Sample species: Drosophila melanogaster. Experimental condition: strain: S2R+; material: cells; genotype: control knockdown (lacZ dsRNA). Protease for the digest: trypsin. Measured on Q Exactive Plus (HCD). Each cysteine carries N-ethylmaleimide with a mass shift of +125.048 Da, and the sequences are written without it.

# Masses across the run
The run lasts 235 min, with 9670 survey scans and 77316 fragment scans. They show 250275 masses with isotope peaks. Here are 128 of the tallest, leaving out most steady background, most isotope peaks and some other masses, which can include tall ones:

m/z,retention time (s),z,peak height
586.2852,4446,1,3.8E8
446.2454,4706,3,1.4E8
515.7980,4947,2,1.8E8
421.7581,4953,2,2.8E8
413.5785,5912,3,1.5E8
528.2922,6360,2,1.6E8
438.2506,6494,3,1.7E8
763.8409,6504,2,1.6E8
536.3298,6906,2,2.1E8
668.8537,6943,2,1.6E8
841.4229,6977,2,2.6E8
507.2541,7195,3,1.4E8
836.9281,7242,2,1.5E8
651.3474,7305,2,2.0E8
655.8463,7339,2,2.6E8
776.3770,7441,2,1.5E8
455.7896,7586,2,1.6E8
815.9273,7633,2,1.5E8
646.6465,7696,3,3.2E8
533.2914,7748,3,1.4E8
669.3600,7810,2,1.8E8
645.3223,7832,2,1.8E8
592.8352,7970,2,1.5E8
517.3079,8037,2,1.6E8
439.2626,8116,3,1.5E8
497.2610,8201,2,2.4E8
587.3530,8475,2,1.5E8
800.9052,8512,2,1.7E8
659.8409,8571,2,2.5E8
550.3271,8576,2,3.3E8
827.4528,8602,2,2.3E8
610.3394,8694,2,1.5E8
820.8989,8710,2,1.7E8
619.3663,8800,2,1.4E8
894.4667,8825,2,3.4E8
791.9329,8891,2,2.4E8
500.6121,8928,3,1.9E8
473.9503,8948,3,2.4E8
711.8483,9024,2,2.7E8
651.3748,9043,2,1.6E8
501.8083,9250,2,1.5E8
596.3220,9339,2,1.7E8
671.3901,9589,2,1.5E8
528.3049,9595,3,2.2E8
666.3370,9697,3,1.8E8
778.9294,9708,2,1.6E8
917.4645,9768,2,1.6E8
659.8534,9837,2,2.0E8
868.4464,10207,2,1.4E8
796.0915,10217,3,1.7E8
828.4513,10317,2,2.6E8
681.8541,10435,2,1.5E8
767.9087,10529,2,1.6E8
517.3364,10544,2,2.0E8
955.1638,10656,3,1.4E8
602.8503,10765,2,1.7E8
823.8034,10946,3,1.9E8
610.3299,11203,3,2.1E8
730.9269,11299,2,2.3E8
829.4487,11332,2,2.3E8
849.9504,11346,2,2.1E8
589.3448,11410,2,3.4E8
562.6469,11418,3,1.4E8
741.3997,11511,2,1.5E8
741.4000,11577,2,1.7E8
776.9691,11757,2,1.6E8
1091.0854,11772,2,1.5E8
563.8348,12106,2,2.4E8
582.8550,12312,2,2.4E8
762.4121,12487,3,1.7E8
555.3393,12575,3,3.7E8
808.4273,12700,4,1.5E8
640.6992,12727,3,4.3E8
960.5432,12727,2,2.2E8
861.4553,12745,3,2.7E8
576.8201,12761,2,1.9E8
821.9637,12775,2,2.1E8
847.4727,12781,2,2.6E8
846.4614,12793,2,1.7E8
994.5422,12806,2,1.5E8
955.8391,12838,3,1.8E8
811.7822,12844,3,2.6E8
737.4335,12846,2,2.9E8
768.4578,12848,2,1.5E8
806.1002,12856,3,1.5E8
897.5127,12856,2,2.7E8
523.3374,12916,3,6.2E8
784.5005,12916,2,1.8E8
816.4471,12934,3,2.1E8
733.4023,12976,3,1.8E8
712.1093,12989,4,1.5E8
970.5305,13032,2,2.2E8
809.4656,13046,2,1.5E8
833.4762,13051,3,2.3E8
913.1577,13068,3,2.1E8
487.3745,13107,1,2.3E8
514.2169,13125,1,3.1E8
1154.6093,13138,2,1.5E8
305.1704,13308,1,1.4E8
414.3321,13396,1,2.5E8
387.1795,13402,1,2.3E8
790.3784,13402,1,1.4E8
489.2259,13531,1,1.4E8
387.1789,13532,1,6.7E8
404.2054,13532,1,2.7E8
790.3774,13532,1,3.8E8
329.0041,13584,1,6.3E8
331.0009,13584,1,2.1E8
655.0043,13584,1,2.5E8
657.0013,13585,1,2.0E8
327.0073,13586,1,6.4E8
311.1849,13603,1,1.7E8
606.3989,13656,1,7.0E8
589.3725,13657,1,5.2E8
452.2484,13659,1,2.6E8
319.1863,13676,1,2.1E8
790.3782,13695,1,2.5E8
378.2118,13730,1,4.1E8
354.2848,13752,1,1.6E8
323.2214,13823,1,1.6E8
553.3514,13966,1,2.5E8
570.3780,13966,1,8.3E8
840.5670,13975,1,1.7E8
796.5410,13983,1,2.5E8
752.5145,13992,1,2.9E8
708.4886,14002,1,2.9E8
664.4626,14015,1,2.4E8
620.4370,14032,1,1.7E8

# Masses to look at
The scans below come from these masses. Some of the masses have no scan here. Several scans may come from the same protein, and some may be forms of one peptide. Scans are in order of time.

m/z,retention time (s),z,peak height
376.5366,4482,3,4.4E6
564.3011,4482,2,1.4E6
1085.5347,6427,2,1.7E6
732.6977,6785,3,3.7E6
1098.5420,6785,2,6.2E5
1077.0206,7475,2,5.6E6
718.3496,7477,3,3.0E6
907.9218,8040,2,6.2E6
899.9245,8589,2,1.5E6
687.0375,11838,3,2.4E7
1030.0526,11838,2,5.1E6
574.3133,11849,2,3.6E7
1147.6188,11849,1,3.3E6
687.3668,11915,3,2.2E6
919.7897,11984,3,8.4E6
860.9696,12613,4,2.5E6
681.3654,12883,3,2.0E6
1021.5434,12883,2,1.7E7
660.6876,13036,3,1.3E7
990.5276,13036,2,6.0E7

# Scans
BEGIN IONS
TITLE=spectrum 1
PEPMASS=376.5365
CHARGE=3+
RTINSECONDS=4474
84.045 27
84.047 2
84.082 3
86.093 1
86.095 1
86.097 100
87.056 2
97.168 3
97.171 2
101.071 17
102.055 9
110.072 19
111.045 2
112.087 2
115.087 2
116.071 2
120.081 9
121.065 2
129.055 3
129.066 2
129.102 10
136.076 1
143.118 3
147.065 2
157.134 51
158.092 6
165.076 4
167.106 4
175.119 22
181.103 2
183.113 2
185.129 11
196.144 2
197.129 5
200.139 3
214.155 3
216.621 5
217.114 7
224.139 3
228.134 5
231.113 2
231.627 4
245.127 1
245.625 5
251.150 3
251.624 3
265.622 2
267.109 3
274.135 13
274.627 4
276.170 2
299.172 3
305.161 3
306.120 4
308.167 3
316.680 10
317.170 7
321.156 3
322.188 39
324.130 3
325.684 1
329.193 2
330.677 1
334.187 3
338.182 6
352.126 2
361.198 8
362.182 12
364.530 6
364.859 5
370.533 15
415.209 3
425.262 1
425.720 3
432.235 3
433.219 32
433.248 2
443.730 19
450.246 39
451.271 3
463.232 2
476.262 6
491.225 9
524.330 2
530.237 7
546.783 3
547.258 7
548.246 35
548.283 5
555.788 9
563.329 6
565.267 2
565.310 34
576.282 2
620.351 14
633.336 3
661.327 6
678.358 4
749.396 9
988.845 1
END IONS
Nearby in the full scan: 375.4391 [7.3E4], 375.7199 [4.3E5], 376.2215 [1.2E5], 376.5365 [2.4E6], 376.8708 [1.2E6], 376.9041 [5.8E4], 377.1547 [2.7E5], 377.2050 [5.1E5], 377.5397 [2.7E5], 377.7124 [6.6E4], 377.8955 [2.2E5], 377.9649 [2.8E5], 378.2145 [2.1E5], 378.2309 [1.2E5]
Assignment: QIHEGLQFR
ID confidence: 99%
Runners-up: n/a
From: Leucine-rich PPR motif-containing protein, mitochondrial (bsf, Q9VJ86)
Fragment ions:
175.119	y_1
322.188	y_2
450.246	y_3
563.329	y_4
620.351	y_5
749.396	y_6
443.730	y_7^2+
565.267	b_5
678.358	b_6
158.092	y_1-NH3
305.161	y_2-NH3
432.235	y_3-H2O
433.219	y_3-NH3
217.114	y_3-NH3^2+
224.139	b_2-H2O
361.198	b_3-H2O
362.182	b_3-NH3
181.103	b_3-H2O^2+
491.225	b_4-NH3
245.625	b_4-H2O^2+
547.258	b_5-H2O
548.246	b_5-NH3
274.135	b_5-H2O^2+
274.627	b_5-NH3^2+
661.327	b_6-NH3
330.677	b_6-H2O^2+
101.071	a_1
214.155	a_2
370.533	precursor-H2O^3+
251.150	internal-IH
267.109	internal-HE
299.172	internal-GLQ
306.120	internal-HEG-H2O
324.130	internal-HEG
84.045	Imm-E-H2O
86.097	Imm-L/I
102.055	Imm-E
110.072	Imm-H
112.087	Imm-R-NH3
120.081	Imm-F

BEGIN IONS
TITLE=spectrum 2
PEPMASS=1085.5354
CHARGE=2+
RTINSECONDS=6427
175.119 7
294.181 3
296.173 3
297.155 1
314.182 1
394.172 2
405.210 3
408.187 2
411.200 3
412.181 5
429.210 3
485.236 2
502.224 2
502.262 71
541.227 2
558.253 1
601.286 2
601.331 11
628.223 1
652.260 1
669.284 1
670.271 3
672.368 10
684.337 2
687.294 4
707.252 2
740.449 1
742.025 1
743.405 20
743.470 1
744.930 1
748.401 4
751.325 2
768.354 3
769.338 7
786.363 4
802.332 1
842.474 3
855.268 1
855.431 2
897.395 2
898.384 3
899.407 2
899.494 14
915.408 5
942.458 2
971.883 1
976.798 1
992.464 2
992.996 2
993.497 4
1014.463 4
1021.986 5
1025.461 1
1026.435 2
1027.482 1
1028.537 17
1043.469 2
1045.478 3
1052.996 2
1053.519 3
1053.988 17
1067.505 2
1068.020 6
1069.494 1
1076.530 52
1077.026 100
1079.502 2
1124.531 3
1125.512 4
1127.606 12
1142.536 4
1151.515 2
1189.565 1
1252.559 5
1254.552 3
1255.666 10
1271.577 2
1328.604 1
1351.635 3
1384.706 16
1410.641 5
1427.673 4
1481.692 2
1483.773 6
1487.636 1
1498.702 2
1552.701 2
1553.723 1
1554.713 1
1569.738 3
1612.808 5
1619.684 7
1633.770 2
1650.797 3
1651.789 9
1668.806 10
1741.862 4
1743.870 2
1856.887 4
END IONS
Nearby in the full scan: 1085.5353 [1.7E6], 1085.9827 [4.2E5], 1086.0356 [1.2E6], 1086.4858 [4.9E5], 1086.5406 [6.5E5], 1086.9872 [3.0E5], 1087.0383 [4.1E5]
Assignment: QGKDEEVEQVEGVAAVPTER
ID confidence: 99%
Runners-up: n/a
From: Leucine-rich PPR motif-containing protein, mitochondrial (bsf, Q9VJ86)
Fragment ions:
175.119	y_1
405.210	y_3
502.262	y_4
601.331	y_5
672.368	y_6
743.405	y_7
842.474	y_8
899.494	y_9
1028.537	y_10
1127.606	y_11
1255.666	y_12
1384.706	y_13
1483.773	y_14
1612.808	y_15
1741.862	y_16
1856.887	y_17
992.996	y_18^2+
314.182	b_3
429.210	b_4
558.253	b_5
687.294	b_6
786.363	b_7
915.408	b_8
1043.469	b_9
1142.536	b_10
1271.577	b_11
1328.604	b_12
1427.673	b_13
1498.702	b_14
1569.738	b_15
1668.806	b_16
485.236	y_4-NH3
684.337	y_13-NH3^2+
296.173	b_3-H2O
297.155	b_3-NH3
411.200	b_4-H2O
412.181	b_4-NH3
541.227	b_5-NH3
669.284	b_6-H2O
670.271	b_6-NH3
768.354	b_7-H2O
769.338	b_7-NH3
897.395	b_8-H2O
898.384	b_8-NH3
1025.461	b_9-H2O
1026.435	b_9-NH3
1124.531	b_10-H2O
1125.512	b_10-NH3
1254.552	b_11-NH3
1410.641	b_13-NH3
1552.701	b_15-NH3
1650.797	b_16-H2O
1651.789	b_16-NH3
1076.530	precursor-H2O^2+
1077.026	precursor-NH3^2+
993.497	y_18^2+ isotope

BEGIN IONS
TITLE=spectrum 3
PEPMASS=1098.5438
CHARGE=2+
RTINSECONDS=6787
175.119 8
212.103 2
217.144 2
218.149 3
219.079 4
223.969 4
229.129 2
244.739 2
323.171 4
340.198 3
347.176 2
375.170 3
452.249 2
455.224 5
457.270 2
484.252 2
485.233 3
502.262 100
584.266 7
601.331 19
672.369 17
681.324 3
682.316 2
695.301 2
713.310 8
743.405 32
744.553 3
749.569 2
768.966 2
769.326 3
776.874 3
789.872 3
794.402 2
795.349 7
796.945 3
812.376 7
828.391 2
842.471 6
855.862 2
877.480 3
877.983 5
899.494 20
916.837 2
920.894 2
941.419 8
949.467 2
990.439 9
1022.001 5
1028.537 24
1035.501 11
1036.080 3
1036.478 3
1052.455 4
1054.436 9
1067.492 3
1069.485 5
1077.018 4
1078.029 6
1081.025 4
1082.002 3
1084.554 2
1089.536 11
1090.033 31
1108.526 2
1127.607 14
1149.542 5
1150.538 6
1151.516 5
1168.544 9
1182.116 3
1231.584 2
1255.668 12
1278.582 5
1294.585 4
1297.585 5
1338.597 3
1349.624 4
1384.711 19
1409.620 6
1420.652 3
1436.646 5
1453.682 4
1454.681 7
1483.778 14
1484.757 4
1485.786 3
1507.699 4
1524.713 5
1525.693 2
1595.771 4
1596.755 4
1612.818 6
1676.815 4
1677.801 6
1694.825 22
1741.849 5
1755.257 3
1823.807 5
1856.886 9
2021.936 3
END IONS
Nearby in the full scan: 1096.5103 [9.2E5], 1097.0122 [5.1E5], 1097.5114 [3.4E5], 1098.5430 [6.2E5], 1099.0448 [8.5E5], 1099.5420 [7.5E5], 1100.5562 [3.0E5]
Assignment: no peptide assigned

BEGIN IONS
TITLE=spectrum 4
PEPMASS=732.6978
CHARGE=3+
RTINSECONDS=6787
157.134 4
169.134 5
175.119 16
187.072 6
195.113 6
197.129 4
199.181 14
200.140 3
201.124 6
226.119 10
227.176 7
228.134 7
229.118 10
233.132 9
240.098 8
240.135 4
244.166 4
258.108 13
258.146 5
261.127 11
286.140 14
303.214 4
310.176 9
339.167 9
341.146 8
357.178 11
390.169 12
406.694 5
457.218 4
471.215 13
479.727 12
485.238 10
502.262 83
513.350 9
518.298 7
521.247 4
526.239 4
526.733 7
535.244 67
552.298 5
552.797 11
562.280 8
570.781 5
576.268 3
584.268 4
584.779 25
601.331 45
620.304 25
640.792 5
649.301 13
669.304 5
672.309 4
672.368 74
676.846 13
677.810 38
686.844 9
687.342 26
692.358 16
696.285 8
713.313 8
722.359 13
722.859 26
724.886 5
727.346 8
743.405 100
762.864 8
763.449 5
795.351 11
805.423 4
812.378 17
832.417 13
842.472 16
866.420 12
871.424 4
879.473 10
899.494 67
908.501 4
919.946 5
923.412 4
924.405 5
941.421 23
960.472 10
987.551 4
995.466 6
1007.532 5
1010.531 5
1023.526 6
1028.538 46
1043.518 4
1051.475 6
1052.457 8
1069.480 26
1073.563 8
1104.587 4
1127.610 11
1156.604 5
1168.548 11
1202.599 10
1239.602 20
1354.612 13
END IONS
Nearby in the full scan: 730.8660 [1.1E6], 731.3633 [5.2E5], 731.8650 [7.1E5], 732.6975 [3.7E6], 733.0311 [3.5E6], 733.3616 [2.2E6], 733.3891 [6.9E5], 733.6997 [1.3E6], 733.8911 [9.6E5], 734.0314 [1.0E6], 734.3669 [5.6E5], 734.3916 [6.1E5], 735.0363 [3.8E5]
Assignment: (+26.02)-QGKDEEVEQVEGVAAVPTER
ID confidence: 25%
Runners-up: n/a
From: Leucine-rich PPR motif-containing protein, mitochondrial (bsf, Q9VJ86), if the peptide is right
Fragment ions:
175.119	y_1
502.262	y_4
601.331	y_5
672.368	y_6
743.405	y_7
842.472	y_8
899.494	y_9
1028.538	y_10
1127.610	y_11
584.268	b_5
713.313	b_6
812.378	b_7
406.694	b_7^2+
941.421	b_8
471.215	b_8^2+
1069.480	b_9
535.244	b_9^2+
1168.548	b_10
584.779	b_10^2+
649.301	b_11^2+
1354.612	b_12
677.810	b_12^2+
727.346	b_13^2+
762.864	b_14^2+
485.238	y_4-NH3
1010.531	y_10-H2O
919.946	y_17-H2O^2+
696.285	b_6-NH3
795.351	b_7-NH3
923.412	b_8-H2O
1051.475	b_9-H2O
1052.457	b_9-NH3
526.239	b_9-H2O^2+
526.733	b_9-NH3^2+
576.268	b_10-NH3^2+
640.792	b_11-NH3^2+
169.134	internal-VP-CO
187.072	internal-EG
197.129	internal-VP
200.140	internal-QV-CO
201.124	internal-EV-CO
228.134	internal-QV
229.118	internal-EV
240.098	internal-EQ-H2O
258.108	internal-EQ
286.140	internal-VEG
339.167	internal-VEQ-H2O
357.178	internal-VEQ

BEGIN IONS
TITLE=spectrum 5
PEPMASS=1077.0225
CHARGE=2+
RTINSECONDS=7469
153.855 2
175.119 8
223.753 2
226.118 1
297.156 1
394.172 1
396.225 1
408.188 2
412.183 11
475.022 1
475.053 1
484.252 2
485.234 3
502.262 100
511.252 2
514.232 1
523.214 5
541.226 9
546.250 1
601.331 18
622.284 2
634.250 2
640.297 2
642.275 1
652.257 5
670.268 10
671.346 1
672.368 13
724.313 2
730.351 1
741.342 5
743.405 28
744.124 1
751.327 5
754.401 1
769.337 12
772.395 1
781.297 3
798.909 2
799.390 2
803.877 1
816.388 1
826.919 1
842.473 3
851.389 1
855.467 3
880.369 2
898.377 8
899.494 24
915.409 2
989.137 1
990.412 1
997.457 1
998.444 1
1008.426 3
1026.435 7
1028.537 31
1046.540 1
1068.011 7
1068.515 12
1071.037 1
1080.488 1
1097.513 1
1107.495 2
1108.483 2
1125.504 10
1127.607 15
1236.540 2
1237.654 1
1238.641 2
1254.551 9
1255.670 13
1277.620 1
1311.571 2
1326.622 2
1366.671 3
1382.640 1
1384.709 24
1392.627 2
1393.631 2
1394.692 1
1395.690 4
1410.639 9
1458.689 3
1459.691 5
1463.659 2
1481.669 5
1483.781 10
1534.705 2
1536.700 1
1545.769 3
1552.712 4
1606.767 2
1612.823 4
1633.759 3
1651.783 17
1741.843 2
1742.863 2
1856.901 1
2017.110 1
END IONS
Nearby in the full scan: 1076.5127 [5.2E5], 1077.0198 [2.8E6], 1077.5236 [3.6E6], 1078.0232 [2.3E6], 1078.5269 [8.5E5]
Compared with scan 2, this peptide measures about 17.03 Da lighter. Recurring here: that scan's y_9, y_10, y_11, y_12, y_13, y_14, y_15 and y_17. Moved by the same mass: that scan's b_3 to 297.156, b_4 to 412.183, b_5 to 541.226, b_6 to 670.268, b_7 to 769.337.
Assignment: (-17.03)-QGKDEEVEQVEGVAAVPTER
ID confidence: 99%
Runners-up: n/a
From: Leucine-rich PPR motif-containing protein, mitochondrial (bsf, Q9VJ86)
Fragment ions:
175.119	y_1
502.262	y_4
601.331	y_5
672.368	y_6
743.405	y_7
842.473	y_8
899.494	y_9
1028.537	y_10
1127.607	y_11
1255.670	y_12
1384.709	y_13
1483.781	y_14
1612.823	y_15
1856.901	y_17
297.156	b_3
412.183	b_4
541.226	b_5
670.268	b_6
769.337	b_7
898.377	b_8
1026.435	b_9
1125.504	b_10
1254.551	b_11
1311.571	b_12
1410.639	b_13
1481.669	b_14
741.342	b_14^2+
1552.712	b_15
1651.783	b_16
484.252	y_4-H2O
485.234	y_4-NH3
1237.654	y_12-H2O
1238.641	y_12-NH3
394.172	b_4-H2O
523.214	b_5-H2O
652.257	b_6-H2O
751.327	b_7-H2O
880.369	b_8-H2O
1008.426	b_9-H2O
1107.495	b_10-H2O
1108.483	b_10-NH3
1236.540	b_11-H2O
1392.627	b_13-H2O
1463.659	b_14-H2O
1534.705	b_15-H2O
1633.759	b_16-H2O
642.275	a_6
998.444	a_9
1097.513	a_10
1382.640	a_13
1068.011	precursor-H2O^2+
1068.515	precursor-NH3^2+
1393.631	b_13-H2O isotope

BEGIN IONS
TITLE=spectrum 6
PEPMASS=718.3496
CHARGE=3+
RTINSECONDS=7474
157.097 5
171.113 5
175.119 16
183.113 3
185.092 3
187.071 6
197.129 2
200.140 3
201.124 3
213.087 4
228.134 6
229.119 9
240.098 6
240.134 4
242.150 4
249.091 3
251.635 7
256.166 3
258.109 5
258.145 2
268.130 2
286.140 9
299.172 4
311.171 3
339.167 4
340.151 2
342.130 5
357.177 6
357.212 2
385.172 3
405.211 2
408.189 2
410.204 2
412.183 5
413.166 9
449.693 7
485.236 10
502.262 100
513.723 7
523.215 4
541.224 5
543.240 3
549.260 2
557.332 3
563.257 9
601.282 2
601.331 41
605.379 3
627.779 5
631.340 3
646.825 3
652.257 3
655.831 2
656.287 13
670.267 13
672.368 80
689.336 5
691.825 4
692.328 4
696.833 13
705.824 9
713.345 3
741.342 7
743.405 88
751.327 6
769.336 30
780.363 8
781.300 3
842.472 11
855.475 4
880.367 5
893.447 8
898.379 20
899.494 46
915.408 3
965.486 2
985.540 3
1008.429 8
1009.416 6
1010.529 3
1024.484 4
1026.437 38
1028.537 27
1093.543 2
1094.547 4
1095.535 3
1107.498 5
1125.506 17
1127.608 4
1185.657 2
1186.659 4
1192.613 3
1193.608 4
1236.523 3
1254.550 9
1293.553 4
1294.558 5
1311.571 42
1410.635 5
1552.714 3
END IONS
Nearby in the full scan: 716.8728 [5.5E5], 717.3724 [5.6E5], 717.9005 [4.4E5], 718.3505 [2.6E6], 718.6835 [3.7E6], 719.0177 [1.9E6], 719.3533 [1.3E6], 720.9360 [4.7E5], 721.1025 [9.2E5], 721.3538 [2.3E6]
The same neutral mass as scan 5, at another charge and at about the same time. Recurring here: that scan's y_4, y_5, y_6, y_7, y_8, y_9, y_10 and y_11.
Assignment: (-17.03)-QGKDEEVEQVEGVAAVPTER
ID confidence: 99%
Runners-up: n/a
From: Leucine-rich PPR motif-containing protein, mitochondrial (bsf, Q9VJ86)
Fragment ions:
175.119	y_1
405.211	y_3
502.262	y_4
251.635	y_4^2+
601.331	y_5
672.368	y_6
743.405	y_7
842.472	y_8
899.494	y_9
1028.537	y_10
1127.608	y_11
412.183	b_4
541.224	b_5
670.267	b_6
769.336	b_7
385.172	b_7^2+
898.379	b_8
449.693	b_8^2+
1026.437	b_9
513.723	b_9^2+
1125.506	b_10
563.257	b_10^2+
1254.550	b_11
627.779	b_11^2+
1311.571	b_12
656.287	b_12^2+
1410.635	b_13
705.824	b_13^2+
741.342	b_14^2+
1552.714	b_15
485.236	y_4-NH3
1010.529	y_10-H2O
523.215	b_5-H2O
652.257	b_6-H2O
751.327	b_7-H2O
880.367	b_8-H2O
1008.429	b_9-H2O
1009.416	b_9-NH3
1107.498	b_10-H2O
1293.553	b_12-H2O
157.097	internal-GV
171.113	internal-VA
187.071	internal-EG
197.129	internal-VP
200.140	internal-QV-CO
201.124	internal-EV-CO
228.134	internal-QV
229.119	internal-EV
240.098	internal-EQ-H2O
242.150	internal-VAA
258.109	internal-EQ
268.130	internal-VEG-H2O
286.140	internal-VEG
299.172	internal-GVAA
339.167	internal-VEQ-H2O
357.177	internal-VEQ
1294.558	b_12-H2O isotope

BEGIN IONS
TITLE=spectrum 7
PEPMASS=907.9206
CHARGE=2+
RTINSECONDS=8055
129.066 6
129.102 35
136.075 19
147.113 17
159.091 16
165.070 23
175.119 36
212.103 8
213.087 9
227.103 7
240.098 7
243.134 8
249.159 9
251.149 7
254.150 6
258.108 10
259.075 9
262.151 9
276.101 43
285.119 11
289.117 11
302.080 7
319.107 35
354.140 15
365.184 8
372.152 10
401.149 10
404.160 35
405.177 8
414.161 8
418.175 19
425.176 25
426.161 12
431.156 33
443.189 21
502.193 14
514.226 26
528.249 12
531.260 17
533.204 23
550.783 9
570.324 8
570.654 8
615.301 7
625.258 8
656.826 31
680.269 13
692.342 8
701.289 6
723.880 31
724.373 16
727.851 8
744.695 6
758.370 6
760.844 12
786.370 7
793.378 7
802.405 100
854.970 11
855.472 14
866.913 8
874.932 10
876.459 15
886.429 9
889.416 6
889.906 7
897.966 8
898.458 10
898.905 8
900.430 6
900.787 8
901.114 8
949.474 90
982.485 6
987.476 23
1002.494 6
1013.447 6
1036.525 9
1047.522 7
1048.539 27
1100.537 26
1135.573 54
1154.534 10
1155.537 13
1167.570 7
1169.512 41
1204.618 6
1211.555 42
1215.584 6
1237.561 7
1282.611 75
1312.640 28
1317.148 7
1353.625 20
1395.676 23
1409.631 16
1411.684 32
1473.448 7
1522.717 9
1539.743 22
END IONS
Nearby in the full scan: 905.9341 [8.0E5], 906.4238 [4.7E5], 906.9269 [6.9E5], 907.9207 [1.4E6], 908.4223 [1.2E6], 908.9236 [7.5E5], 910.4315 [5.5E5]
Assignment: M(+15.99)QQEFSVFPNSETVR
ID confidence: 99%
Runners-up: n/a
From: Leucine-rich PPR motif-containing protein, mitochondrial (bsf, Q9VJ86)
Fragment ions:
175.119	y_1
802.405	y_7
949.474	y_8
1048.539	y_9
1135.573	y_10
1411.684	y_12
1539.743	y_13
276.101	b_2
404.160	b_3
533.204	b_4
680.269	b_5
1013.447	b_8
1522.717	y_13-NH3
212.103	b_2-CH4SO
259.075	b_2-NH3
405.177	internal-QEF

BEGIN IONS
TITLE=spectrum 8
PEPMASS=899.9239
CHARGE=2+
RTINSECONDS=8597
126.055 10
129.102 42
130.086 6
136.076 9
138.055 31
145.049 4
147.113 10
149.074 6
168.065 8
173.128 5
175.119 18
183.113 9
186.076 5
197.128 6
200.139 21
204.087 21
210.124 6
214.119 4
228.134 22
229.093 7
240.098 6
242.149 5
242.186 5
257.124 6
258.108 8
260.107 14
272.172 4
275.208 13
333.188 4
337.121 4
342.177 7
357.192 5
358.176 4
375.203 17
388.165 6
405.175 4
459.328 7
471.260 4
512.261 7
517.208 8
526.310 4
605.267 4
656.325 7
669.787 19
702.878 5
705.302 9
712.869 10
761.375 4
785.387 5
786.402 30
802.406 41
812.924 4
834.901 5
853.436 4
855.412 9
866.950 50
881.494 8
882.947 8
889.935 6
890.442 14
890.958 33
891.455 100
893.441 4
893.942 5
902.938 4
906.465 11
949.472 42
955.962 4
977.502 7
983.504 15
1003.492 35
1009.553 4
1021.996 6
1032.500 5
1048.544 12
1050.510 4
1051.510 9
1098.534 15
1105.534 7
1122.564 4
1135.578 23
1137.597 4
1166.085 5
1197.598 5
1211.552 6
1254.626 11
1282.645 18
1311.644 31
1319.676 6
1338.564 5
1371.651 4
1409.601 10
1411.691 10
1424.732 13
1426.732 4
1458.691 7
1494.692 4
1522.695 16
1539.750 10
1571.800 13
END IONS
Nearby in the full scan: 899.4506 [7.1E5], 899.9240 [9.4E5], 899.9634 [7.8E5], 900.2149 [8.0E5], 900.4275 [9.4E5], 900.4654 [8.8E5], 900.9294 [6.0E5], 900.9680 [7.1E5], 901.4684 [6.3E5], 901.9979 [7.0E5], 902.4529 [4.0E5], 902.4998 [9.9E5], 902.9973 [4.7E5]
Against scan 7, the neutral mass is about 15.99 Da lighter. Recurring here: scan 7's y_1, y_7, y_8, y_9, y_10, y_12 and y_13. Shifted by that mass: that scan's b_2 to 260.107, b_3 to 388.165, b_4 to 517.208.
Assignment: MQQEFSVFPNSETVR
ID confidence: 99%
Runners-up: n/a
From: Leucine-rich PPR motif-containing protein, mitochondrial (bsf, Q9VJ86)
Fragment ions:
175.119	y_1
802.406	y_7
949.472	y_8
1048.544	y_9
1135.578	y_10
1282.645	y_11
1411.691	y_12
1539.750	y_13
260.107	b_2
388.165	b_3
517.208	b_4
785.387	y_7-NH3
761.375	y_13-H2O^2+

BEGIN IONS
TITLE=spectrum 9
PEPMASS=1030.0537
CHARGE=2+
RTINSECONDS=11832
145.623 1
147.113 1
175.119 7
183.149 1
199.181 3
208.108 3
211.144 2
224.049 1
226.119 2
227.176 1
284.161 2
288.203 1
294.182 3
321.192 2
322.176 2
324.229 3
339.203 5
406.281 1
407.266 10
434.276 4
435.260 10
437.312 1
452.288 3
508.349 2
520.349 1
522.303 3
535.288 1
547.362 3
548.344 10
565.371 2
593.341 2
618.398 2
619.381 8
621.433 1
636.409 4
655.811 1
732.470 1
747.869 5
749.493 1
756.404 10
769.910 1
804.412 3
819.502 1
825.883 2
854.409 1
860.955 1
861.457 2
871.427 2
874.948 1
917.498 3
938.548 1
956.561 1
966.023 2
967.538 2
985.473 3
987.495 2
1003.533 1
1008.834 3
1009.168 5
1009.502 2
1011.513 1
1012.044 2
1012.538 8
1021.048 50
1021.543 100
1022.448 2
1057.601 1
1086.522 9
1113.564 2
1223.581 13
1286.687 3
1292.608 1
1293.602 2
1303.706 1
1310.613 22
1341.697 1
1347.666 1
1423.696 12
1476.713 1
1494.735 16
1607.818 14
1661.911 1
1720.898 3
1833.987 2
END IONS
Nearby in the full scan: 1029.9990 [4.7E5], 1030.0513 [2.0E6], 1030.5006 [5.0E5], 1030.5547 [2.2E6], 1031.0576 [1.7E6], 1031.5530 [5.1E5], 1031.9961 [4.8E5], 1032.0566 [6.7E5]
Assignment: QPLILALSHTNDYASFIR
ID confidence: 99%
Runners-up: n/a
From: Leucine-rich PPR motif-containing protein, mitochondrial (bsf, Q9VJ86)
Fragment ions:
175.119	y_1
288.203	y_2
522.303	y_4
593.341	y_5
756.404	y_6
871.427	y_7
985.473	y_8
1086.522	y_9
1223.581	y_10
1310.613	y_11
655.811	y_11^2+
1423.696	y_12
1494.735	y_13
747.869	y_13^2+
1607.818	y_14
804.412	y_14^2+
1720.898	y_15
860.955	y_15^2+
1833.987	y_16
917.498	y_16^2+
966.023	y_17^2+
226.119	b_2
339.203	b_3
452.288	b_4
565.371	b_5
636.409	b_6
749.493	b_7
1303.706	b_12
854.409	y_7-NH3
1292.608	y_11-H2O
1476.713	y_13-H2O
208.108	b_2-H2O
321.192	b_3-H2O
322.176	b_3-NH3
434.276	b_4-H2O
435.260	b_4-NH3
547.362	b_5-H2O
548.344	b_5-NH3
618.398	b_6-H2O
619.381	b_6-NH3
732.470	b_7-NH3
819.502	b_8-NH3
956.561	b_9-NH3
1057.601	b_10-NH3
1021.048	precursor-H2O^2+
1021.543	precursor-NH3^2+
183.149	internal-PL-CO
199.181	internal-LI-CO
211.144	internal-PL
227.176	internal-LI
324.229	internal-PLI
437.312	internal-PLIL
508.349	internal-PLILA
621.433	internal-PLILAL
861.457	y_15^2+ isotope
1293.602	y_11-H2O isotope

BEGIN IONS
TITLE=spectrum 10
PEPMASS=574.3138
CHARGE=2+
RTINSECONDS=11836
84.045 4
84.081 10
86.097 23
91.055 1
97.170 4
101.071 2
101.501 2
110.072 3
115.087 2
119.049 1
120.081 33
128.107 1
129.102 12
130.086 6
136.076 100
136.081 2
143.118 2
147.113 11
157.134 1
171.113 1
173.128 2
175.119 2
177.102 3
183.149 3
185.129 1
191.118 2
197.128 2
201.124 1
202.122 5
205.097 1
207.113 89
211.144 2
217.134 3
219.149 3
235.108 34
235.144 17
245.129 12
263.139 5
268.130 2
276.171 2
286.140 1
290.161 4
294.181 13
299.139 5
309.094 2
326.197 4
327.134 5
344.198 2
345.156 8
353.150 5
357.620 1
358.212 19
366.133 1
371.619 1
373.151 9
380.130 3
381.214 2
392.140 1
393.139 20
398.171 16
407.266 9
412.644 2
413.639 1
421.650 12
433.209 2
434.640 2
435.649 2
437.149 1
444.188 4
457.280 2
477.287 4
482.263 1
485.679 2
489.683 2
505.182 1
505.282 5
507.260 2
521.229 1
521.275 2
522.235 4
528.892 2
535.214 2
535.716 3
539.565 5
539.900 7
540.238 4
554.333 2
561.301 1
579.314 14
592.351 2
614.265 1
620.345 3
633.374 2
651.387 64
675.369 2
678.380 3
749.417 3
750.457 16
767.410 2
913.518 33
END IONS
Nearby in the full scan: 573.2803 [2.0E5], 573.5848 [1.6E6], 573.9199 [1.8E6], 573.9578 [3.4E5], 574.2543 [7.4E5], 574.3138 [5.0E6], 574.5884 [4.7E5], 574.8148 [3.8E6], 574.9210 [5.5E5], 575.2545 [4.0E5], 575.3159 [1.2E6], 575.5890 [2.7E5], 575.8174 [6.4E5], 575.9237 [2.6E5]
Assignment: AYYVPFLFK
ID confidence: 99%
Runners-up: n/a
From: Leucine-rich PPR motif-containing protein, mitochondrial (bsf, Q9VJ86)
Fragment ions:
147.113	y_1
294.181	y_2
407.266	y_3
554.333	y_4
651.387	y_5
326.197	y_5^2+
750.457	y_6
913.518	y_7
235.108	b_2
398.171	b_3
129.102	y_1-H2O
130.086	y_1-NH3
276.171	y_2-H2O
207.113	a_2
197.128	internal-VP
217.134	internal-PF-CO
235.144	internal-YV-CO
245.129	internal-PF
263.139	internal-YV
299.139	internal-YY-CO
327.134	internal-YY
344.198	internal-VPF
358.212	internal-PFL
457.280	internal-VPFL
505.282	internal-PFLF
507.260	internal-YVPF
84.081	Imm-K-NH3
86.097	Imm-L/I
120.081	Imm-F
136.076	Imm-Y

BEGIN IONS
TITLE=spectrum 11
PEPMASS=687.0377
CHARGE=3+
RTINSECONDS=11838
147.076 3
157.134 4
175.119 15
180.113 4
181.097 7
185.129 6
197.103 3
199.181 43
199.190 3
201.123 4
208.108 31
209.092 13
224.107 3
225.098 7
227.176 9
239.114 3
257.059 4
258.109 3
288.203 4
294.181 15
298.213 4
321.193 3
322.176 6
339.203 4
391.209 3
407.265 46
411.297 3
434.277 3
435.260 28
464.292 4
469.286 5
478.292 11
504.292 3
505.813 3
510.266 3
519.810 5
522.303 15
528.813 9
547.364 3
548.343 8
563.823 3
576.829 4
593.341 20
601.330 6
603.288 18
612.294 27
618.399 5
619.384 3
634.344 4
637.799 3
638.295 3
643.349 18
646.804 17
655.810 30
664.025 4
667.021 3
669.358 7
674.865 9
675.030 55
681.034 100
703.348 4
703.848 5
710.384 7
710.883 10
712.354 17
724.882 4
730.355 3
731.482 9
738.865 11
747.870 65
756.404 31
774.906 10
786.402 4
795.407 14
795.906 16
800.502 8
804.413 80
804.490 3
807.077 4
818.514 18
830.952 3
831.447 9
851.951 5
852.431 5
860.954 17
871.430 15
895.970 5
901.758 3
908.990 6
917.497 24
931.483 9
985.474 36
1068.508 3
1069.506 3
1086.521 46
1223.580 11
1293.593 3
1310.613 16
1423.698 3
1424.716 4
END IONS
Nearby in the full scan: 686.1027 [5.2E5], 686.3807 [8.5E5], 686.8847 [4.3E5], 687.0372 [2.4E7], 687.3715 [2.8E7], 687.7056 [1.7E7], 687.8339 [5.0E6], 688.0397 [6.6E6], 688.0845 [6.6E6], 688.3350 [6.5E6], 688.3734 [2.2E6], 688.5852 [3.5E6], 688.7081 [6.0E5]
The same neutral mass as scan 9, at another charge and at about the same time. Recurring here: scan 9's y_10, y_11, y_11^2+, y_12, y_13^2+, y_14^2+, y_15^2+ and y_16^2+.
Assignment: QPLILALSHTNDYASFIR
ID confidence: 99%
Runners-up: n/a
From: Leucine-rich PPR motif-containing protein, mitochondrial (bsf, Q9VJ86)
Fragment ions:
175.119	y_1
288.203	y_2
522.303	y_4
593.341	y_5
756.404	y_6
871.430	y_7
985.474	y_8
1086.521	y_9
1223.580	y_10
612.294	y_10^2+
1310.613	y_11
655.810	y_11^2+
1423.698	y_12
712.354	y_12^2+
747.870	y_13^2+
804.413	y_14^2+
860.954	y_15^2+
917.497	y_16^2+
339.203	b_3
504.292	y_4-H2O
1068.508	y_9-H2O
603.288	y_10-H2O^2+
1293.593	y_11-NH3
646.804	y_11-H2O^2+
703.348	y_12-H2O^2+
738.865	y_13-H2O^2+
795.407	y_14-H2O^2+
795.906	y_14-NH3^2+
851.951	y_15-H2O^2+
908.990	y_16-NH3^2+
208.108	b_2-H2O
209.092	b_2-NH3
321.193	b_3-H2O
322.176	b_3-NH3
434.277	b_4-H2O
435.260	b_4-NH3
547.364	b_5-H2O
548.343	b_5-NH3
618.399	b_6-H2O
619.384	b_6-NH3
731.482	b_7-H2O
818.514	b_8-H2O
478.292	b_9-H2O^2+
528.813	b_10-H2O^2+
643.349	b_12-H2O^2+
724.882	b_13-H2O^2+
681.034	precursor-H2O^3+
157.134	internal-LA-CO
185.129	internal-LA
197.103	internal-SH-CO
199.181	internal-LI-CO
201.123	internal-LS
225.098	internal-SH
227.176	internal-LI
239.114	internal-HT
298.213	internal-ILA
411.297	internal-LILA
703.848	y_12-H2O^2+ isotope
1069.506	y_9-H2O isotope

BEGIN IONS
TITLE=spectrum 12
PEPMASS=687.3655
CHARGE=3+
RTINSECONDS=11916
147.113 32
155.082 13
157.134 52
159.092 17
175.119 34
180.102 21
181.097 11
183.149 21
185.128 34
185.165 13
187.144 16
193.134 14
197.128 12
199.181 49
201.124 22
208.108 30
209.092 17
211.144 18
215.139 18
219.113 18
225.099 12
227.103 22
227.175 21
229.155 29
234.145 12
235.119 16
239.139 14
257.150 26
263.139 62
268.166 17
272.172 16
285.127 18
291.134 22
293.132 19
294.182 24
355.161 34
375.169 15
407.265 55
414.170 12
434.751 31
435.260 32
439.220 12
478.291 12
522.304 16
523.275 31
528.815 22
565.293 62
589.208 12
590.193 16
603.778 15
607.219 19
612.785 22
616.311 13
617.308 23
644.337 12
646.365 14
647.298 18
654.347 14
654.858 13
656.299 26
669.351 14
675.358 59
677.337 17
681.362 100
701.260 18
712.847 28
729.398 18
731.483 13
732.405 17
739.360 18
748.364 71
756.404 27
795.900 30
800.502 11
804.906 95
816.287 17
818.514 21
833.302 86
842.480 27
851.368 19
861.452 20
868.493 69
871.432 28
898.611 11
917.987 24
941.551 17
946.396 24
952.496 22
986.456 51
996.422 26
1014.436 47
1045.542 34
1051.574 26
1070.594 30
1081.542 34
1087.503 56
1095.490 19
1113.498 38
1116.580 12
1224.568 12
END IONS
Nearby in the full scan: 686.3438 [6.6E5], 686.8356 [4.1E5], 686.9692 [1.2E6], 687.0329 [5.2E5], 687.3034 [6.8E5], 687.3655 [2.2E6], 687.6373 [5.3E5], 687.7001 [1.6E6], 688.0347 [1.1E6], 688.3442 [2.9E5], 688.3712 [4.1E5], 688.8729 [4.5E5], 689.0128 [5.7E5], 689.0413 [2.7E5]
Against scan 9, this peptide measures about 0.98 Da heavier. Recurring here: that scan's y_1, y_4, y_6 and y_7. Shifted by that mass, divided by the ion's charge: that scan's y_8 to 986.456, y_9 to 1087.503, y_10 to 1224.568, y_11^2+ to 656.299, y_13^2+ to 748.364.
Assignment: QPLILALSHTN(+0.98)DYASFIR
ID confidence: 99%
Runners-up: n/a
From: Leucine-rich PPR motif-containing protein, mitochondrial (bsf, Q9VJ86)
Fragment ions:
175.119	y_1
522.304	y_4
756.404	y_6
871.432	y_7
986.456	y_8
1087.503	y_9
1224.568	y_10
612.785	y_10^2+
656.299	y_11^2+
712.847	y_12^2+
748.364	y_13^2+
804.906	y_14^2+
861.452	y_15^2+
917.987	y_16^2+
603.778	y_10-H2O^2+
647.298	y_11-H2O^2+
739.360	y_13-H2O^2+
795.900	y_14-H2O^2+
208.108	b_2-H2O
209.092	b_2-NH3
435.260	b_4-NH3
731.483	b_7-H2O
818.514	b_8-H2O
478.291	b_9-H2O^2+
528.815	b_10-H2O^2+
644.337	b_12-NH3^2+
681.362	precursor-H2O^3+

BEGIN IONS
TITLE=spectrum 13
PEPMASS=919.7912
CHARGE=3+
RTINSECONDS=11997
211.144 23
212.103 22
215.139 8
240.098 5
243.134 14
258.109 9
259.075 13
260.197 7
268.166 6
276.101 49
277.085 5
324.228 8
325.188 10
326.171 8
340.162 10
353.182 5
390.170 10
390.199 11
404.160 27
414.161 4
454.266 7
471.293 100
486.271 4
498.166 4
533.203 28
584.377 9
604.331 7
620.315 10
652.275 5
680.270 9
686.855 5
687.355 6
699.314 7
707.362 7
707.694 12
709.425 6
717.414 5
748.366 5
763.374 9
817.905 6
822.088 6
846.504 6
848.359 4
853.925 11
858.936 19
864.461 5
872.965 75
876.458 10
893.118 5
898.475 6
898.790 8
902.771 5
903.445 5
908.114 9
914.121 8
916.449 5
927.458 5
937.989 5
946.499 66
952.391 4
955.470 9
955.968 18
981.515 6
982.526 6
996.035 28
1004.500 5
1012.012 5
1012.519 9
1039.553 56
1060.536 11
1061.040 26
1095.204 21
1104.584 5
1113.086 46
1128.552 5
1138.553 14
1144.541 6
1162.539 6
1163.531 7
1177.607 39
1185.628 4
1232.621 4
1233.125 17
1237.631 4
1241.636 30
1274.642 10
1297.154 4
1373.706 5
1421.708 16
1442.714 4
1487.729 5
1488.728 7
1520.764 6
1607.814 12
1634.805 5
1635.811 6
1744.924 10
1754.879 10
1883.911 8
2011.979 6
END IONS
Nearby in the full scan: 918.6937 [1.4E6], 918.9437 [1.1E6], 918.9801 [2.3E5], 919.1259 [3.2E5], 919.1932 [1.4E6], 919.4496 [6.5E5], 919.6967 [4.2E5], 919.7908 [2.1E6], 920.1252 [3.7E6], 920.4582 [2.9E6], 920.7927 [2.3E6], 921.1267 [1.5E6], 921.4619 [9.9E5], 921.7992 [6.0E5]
Relative to scan 7, this peptide measures about 942.53 Da heavier. Shared peaks include that scan's b_2, b_3, b_4 and b_5. Moved by the same mass: scan 7's y_7 to 1744.924 (y_15 here).
Assignment: M(+15.99)QQEFSVFPNSETVRDYVIPNLK
ID confidence: 99%
Runners-up: n/a
From: Leucine-rich PPR motif-containing protein, mitochondrial (bsf, Q9VJ86)
Fragment ions:
260.197	y_2
471.293	y_4
584.377	y_5
846.504	y_7
1744.924	y_15
872.965	y_15^2+
946.499	y_16^2+
996.035	y_17^2+
1039.553	y_18^2+
1113.086	y_19^2+
1177.607	y_20^2+
1241.636	y_21^2+
276.101	b_2
404.160	b_3
533.203	b_4
680.270	b_5
454.266	y_4-NH3
864.461	y_15-NH3^2+
937.989	y_16-NH3^2+
1232.621	y_21-H2O^2+
1233.125	y_21-NH3^2+
1297.154	y_22-NH3^2+
212.103	b_2-CH4SO
259.075	b_2-NH3
340.162	b_3-CH4SO
848.359	b_7-H2O
652.275	a_5
914.121	precursor-NH3^3+
211.144	internal-IP
240.098	internal-QE-H2O
258.109	internal-QE
325.188	internal-IPN
486.271	internal-ETVR

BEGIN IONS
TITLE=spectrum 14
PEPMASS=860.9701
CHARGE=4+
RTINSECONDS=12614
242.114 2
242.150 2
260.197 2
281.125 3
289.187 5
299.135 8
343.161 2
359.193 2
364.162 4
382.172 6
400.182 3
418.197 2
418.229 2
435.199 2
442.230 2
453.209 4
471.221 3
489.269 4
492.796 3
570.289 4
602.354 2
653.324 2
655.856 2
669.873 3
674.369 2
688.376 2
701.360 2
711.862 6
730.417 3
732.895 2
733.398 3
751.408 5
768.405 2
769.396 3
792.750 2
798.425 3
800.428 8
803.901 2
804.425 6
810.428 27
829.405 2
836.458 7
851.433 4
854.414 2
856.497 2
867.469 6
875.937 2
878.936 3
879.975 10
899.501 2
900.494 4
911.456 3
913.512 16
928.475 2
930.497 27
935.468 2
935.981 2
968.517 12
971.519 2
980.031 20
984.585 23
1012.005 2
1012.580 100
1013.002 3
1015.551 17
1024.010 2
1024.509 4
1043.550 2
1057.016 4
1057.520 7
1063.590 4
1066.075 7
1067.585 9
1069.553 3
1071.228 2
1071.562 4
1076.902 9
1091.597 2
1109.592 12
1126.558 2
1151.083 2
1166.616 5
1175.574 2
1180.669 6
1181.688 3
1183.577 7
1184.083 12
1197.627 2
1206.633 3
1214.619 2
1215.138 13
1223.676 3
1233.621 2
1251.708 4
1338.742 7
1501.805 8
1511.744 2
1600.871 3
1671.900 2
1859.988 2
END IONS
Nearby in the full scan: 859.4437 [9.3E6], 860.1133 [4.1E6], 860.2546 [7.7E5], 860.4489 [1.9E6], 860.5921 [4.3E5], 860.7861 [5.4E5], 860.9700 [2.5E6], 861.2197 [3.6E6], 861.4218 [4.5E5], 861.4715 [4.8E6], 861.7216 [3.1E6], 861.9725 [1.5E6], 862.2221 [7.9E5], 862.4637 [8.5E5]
Assignment: IVTSLRDAGVPNSTAVTSAVYSALVTHQIAEAAK
ID confidence: 90%
Runners-up: n/a
From: Leucine-rich PPR motif-containing protein, mitochondrial (bsf, Q9VJ86)
Fragment ions:
289.187	y_3
418.229	y_4
489.269	y_5
602.354	y_6
730.417	y_7
867.469	y_8
968.517	y_9
1067.585	y_10
1180.669	y_11
1251.708	y_12
1338.742	y_13
669.873	y_13^2+
1501.805	y_14
751.408	y_14^2+
1600.871	y_15
1671.900	y_16
836.458	y_16^2+
879.975	y_17^2+
1859.988	y_18
930.497	y_18^2+
980.031	y_19^2+
1015.551	y_20^2+
1066.075	y_21^2+
1109.592	y_22^2+
1166.616	y_23^2+
1215.138	y_24^2+
810.428	y_24^3+
1076.902	y_32^3+
856.497	b_8
913.512	b_9
1012.580	b_10
1223.676	b_12
655.856	b_13^2+
971.519	y_19-NH3^2+
732.895	b_15-H2O^2+
1043.550	b_21-NH3^2+
984.585	a_10
242.150	internal-QI
281.125	internal-PNS-H2O
299.135	internal-PNS
343.161	internal-DAGV
359.193	internal-STAV
400.182	internal-PNST
442.230	internal-QIAE
471.221	internal-PNSTA
570.289	internal-PNSTAV
733.398	b_15-H2O^2+ isotope

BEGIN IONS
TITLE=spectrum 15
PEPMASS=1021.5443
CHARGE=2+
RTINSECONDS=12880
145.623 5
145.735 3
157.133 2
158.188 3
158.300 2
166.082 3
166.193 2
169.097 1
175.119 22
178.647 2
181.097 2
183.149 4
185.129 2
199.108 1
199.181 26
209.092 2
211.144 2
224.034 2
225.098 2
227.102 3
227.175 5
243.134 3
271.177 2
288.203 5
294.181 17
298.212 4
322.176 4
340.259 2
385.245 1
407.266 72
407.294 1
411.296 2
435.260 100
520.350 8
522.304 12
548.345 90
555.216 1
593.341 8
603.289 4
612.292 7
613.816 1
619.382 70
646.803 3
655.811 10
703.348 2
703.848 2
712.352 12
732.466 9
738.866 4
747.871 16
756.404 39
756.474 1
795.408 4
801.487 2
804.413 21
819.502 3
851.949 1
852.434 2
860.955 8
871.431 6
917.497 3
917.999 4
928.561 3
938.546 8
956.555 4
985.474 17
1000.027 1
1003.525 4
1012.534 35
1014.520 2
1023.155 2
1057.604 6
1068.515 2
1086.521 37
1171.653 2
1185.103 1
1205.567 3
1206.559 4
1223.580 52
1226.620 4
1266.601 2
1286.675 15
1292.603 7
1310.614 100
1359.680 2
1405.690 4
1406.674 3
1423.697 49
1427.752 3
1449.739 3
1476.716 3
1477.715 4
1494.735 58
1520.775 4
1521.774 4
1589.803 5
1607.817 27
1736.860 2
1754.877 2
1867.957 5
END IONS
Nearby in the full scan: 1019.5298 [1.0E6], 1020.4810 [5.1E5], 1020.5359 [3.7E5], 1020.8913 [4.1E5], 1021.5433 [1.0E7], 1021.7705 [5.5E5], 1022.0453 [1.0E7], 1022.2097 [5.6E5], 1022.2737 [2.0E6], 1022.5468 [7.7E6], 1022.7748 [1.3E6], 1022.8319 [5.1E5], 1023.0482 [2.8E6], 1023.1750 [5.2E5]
Compared with scan 11, this peptide measures about 17.02 Da lighter. Shared peaks include that scan's y_10^2+, y_11, y_11^2+, y_12, y_12^2+, y_13^2+, y_15^2+ and y_16^2+.
Assignment: (-17.03)-QPLILALSHTNDYASFIR
ID confidence: 90%
Runners-up: n/a
From: Leucine-rich PPR motif-containing protein, mitochondrial (bsf, Q9VJ86)
Fragment ions:
175.119	y_1
288.203	y_2
522.304	y_4
593.341	y_5
756.404	y_6
871.431	y_7
985.474	y_8
1086.521	y_9
1223.580	y_10
612.292	y_10^2+
1310.614	y_11
655.811	y_11^2+
1423.697	y_12
712.352	y_12^2+
1494.735	y_13
747.871	y_13^2+
860.955	y_15^2+
917.497	y_16^2+
209.092	b_2
322.176	b_3
435.260	b_4
548.345	b_5
619.382	b_6
732.466	b_7
819.502	b_8
956.555	b_9
1057.604	b_10
1171.653	b_11
1286.675	b_12
1449.739	b_13
1520.775	b_14
1607.817	b_15
804.413	b_15^2+
1754.877	b_16
1867.957	b_17
271.177	y_2-NH3
1068.515	y_9-H2O
1205.567	y_10-H2O
1206.559	y_10-NH3
603.289	y_10-H2O^2+
1292.603	y_11-H2O
646.803	y_11-H2O^2+
1405.690	y_12-H2O
1406.674	y_12-NH3
703.348	y_12-H2O^2+
1476.716	y_13-H2O
1477.715	y_13-NH3
738.866	y_13-H2O^2+
851.949	y_15-H2O^2+
852.434	y_15-NH3^2+
801.487	b_8-H2O
938.546	b_9-H2O
1589.803	b_15-H2O
795.408	b_15-H2O^2+
1736.860	b_16-H2O
181.097	a_2
294.181	a_3
407.266	a_4
520.350	a_5
928.561	a_9
1012.534	precursor-H2O^2+
157.133	internal-LA-CO
183.149	internal-PL-CO
185.129	internal-LA
199.181	internal-LI-CO
211.144	internal-PL
225.098	internal-SH
227.175	internal-LI
298.212	internal-ILA
340.259	internal-LIL
385.245	internal-LALS
411.296	internal-LILA
703.848	y_12-H2O^2+ isotope
917.999	y_16^2+ isotope
1521.774	b_14 isotope

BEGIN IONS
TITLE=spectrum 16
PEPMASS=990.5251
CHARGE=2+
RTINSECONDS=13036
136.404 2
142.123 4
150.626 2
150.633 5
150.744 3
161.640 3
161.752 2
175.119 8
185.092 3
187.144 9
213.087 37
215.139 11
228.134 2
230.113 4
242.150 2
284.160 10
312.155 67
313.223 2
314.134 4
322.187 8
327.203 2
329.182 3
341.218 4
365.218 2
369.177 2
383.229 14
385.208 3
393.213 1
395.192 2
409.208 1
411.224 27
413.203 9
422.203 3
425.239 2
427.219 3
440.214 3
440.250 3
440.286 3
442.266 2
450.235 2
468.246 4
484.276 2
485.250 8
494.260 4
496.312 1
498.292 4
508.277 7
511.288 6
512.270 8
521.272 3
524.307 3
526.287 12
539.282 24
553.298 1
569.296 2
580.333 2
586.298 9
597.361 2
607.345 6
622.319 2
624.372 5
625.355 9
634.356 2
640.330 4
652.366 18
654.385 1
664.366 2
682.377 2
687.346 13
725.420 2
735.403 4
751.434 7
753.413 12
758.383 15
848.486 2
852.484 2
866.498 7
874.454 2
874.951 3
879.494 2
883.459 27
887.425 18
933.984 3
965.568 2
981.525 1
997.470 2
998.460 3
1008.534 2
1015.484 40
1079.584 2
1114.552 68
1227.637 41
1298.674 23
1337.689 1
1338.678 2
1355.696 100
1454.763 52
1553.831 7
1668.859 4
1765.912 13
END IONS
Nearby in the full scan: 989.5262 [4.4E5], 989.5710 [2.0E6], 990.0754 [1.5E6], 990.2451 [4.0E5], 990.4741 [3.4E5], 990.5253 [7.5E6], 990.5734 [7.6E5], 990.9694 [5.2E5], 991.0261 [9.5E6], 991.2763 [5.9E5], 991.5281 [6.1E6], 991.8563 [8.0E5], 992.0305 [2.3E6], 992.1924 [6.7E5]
Assignment: ITPDVVGAIVQEATTYFR
ID confidence: 99%
Runners-up: n/a
From: Leucine-rich PPR motif-containing protein, mitochondrial (bsf, Q9VJ86)
Fragment ions:
175.119	y_1
322.187	y_2
485.250	y_3
586.298	y_4
687.346	y_5
758.383	y_6
887.425	y_7
1015.484	y_8
1114.552	y_9
1227.637	y_10
1298.674	y_11
1355.696	y_12
1454.763	y_13
1553.831	y_14
1668.859	y_15
1765.912	y_16
883.459	y_16^2+
933.984	y_17^2+
215.139	b_2
427.219	b_4
526.287	b_5
625.355	b_6
682.377	b_7
753.413	b_8
866.498	b_9
965.568	b_10
997.470	y_8-H2O
998.460	y_8-NH3
1337.689	y_12-H2O
1338.678	y_12-NH3
874.454	y_16-H2O^2+
874.951	y_16-NH3^2+
409.208	b_4-H2O
508.277	b_5-H2O
607.345	b_6-H2O
664.366	b_7-H2O
735.403	b_8-H2O
848.486	b_9-H2O
187.144	a_2
498.292	a_5
597.361	a_6
654.385	a_7
725.420	a_8
981.525	precursor-H2O^2+
185.092	internal-PD-CO
213.087	internal-PD
228.134	internal-VQ
242.150	internal-GAI
312.155	internal-PDV
314.134	internal-TPD
327.203	internal-VVGA
341.218	internal-IVQ
411.224	internal-PDVV
413.203	internal-TPDV
468.246	internal-PDVVG
539.282	internal-PDVVGA

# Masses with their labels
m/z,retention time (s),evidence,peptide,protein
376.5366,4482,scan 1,QIHEGLQFR,bsf
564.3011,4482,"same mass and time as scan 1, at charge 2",QIHEGLQFR,bsf
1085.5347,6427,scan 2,QGKDEEVEQVEGVAAVPTER,bsf
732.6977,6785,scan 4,(+26.02)-QGKDEEVEQVEGVAAVPTER (only a guess),"bsf, if the peptide is right"
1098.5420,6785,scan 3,unlabelled,-
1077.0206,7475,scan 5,(-17.03)-QGKDEEVEQVEGVAAVPTER,bsf
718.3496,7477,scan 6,(-17.03)-QGKDEEVEQVEGVAAVPTER,bsf
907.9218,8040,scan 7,M(+15.99)QQEFSVFPNSETVR,bsf
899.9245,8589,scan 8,MQQEFSVFPNSETVR,bsf
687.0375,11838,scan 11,QPLILALSHTNDYASFIR,bsf
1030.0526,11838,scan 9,QPLILALSHTNDYASFIR,bsf
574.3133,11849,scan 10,AYYVPFLFK,bsf
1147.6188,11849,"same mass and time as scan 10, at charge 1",AYYVPFLFK,bsf
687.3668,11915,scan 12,QPLILALSHTN(+0.98)DYASFIR,bsf
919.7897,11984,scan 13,M(+15.99)QQEFSVFPNSETVRDYVIPNLK,bsf
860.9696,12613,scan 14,IVTSLRDAGVPNSTAVTSAVYSALVTHQIAEAAK,bsf
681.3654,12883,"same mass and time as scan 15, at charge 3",(-17.03)-QPLILALSHTNDYASFIR,bsf
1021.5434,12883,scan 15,(-17.03)-QPLILALSHTNDYASFIR,bsf
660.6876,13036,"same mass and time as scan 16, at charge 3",ITPDVVGAIVQEATTYFR,bsf
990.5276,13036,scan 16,ITPDVVGAIVQEATTYFR,bsf

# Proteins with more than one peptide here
- Scans 1, 2, 5, 6, 7, 8, 9, 10, 11, 12, 13, 14, 15 and 16: 8 peptides of Leucine-rich PPR motif-containing protein, mitochondrial (bsf, Q9VJ86). These scans cover residues 441-463, 470-503, 510-536 and 540-586 of its 1412 residues. Scan 4 may belong here too.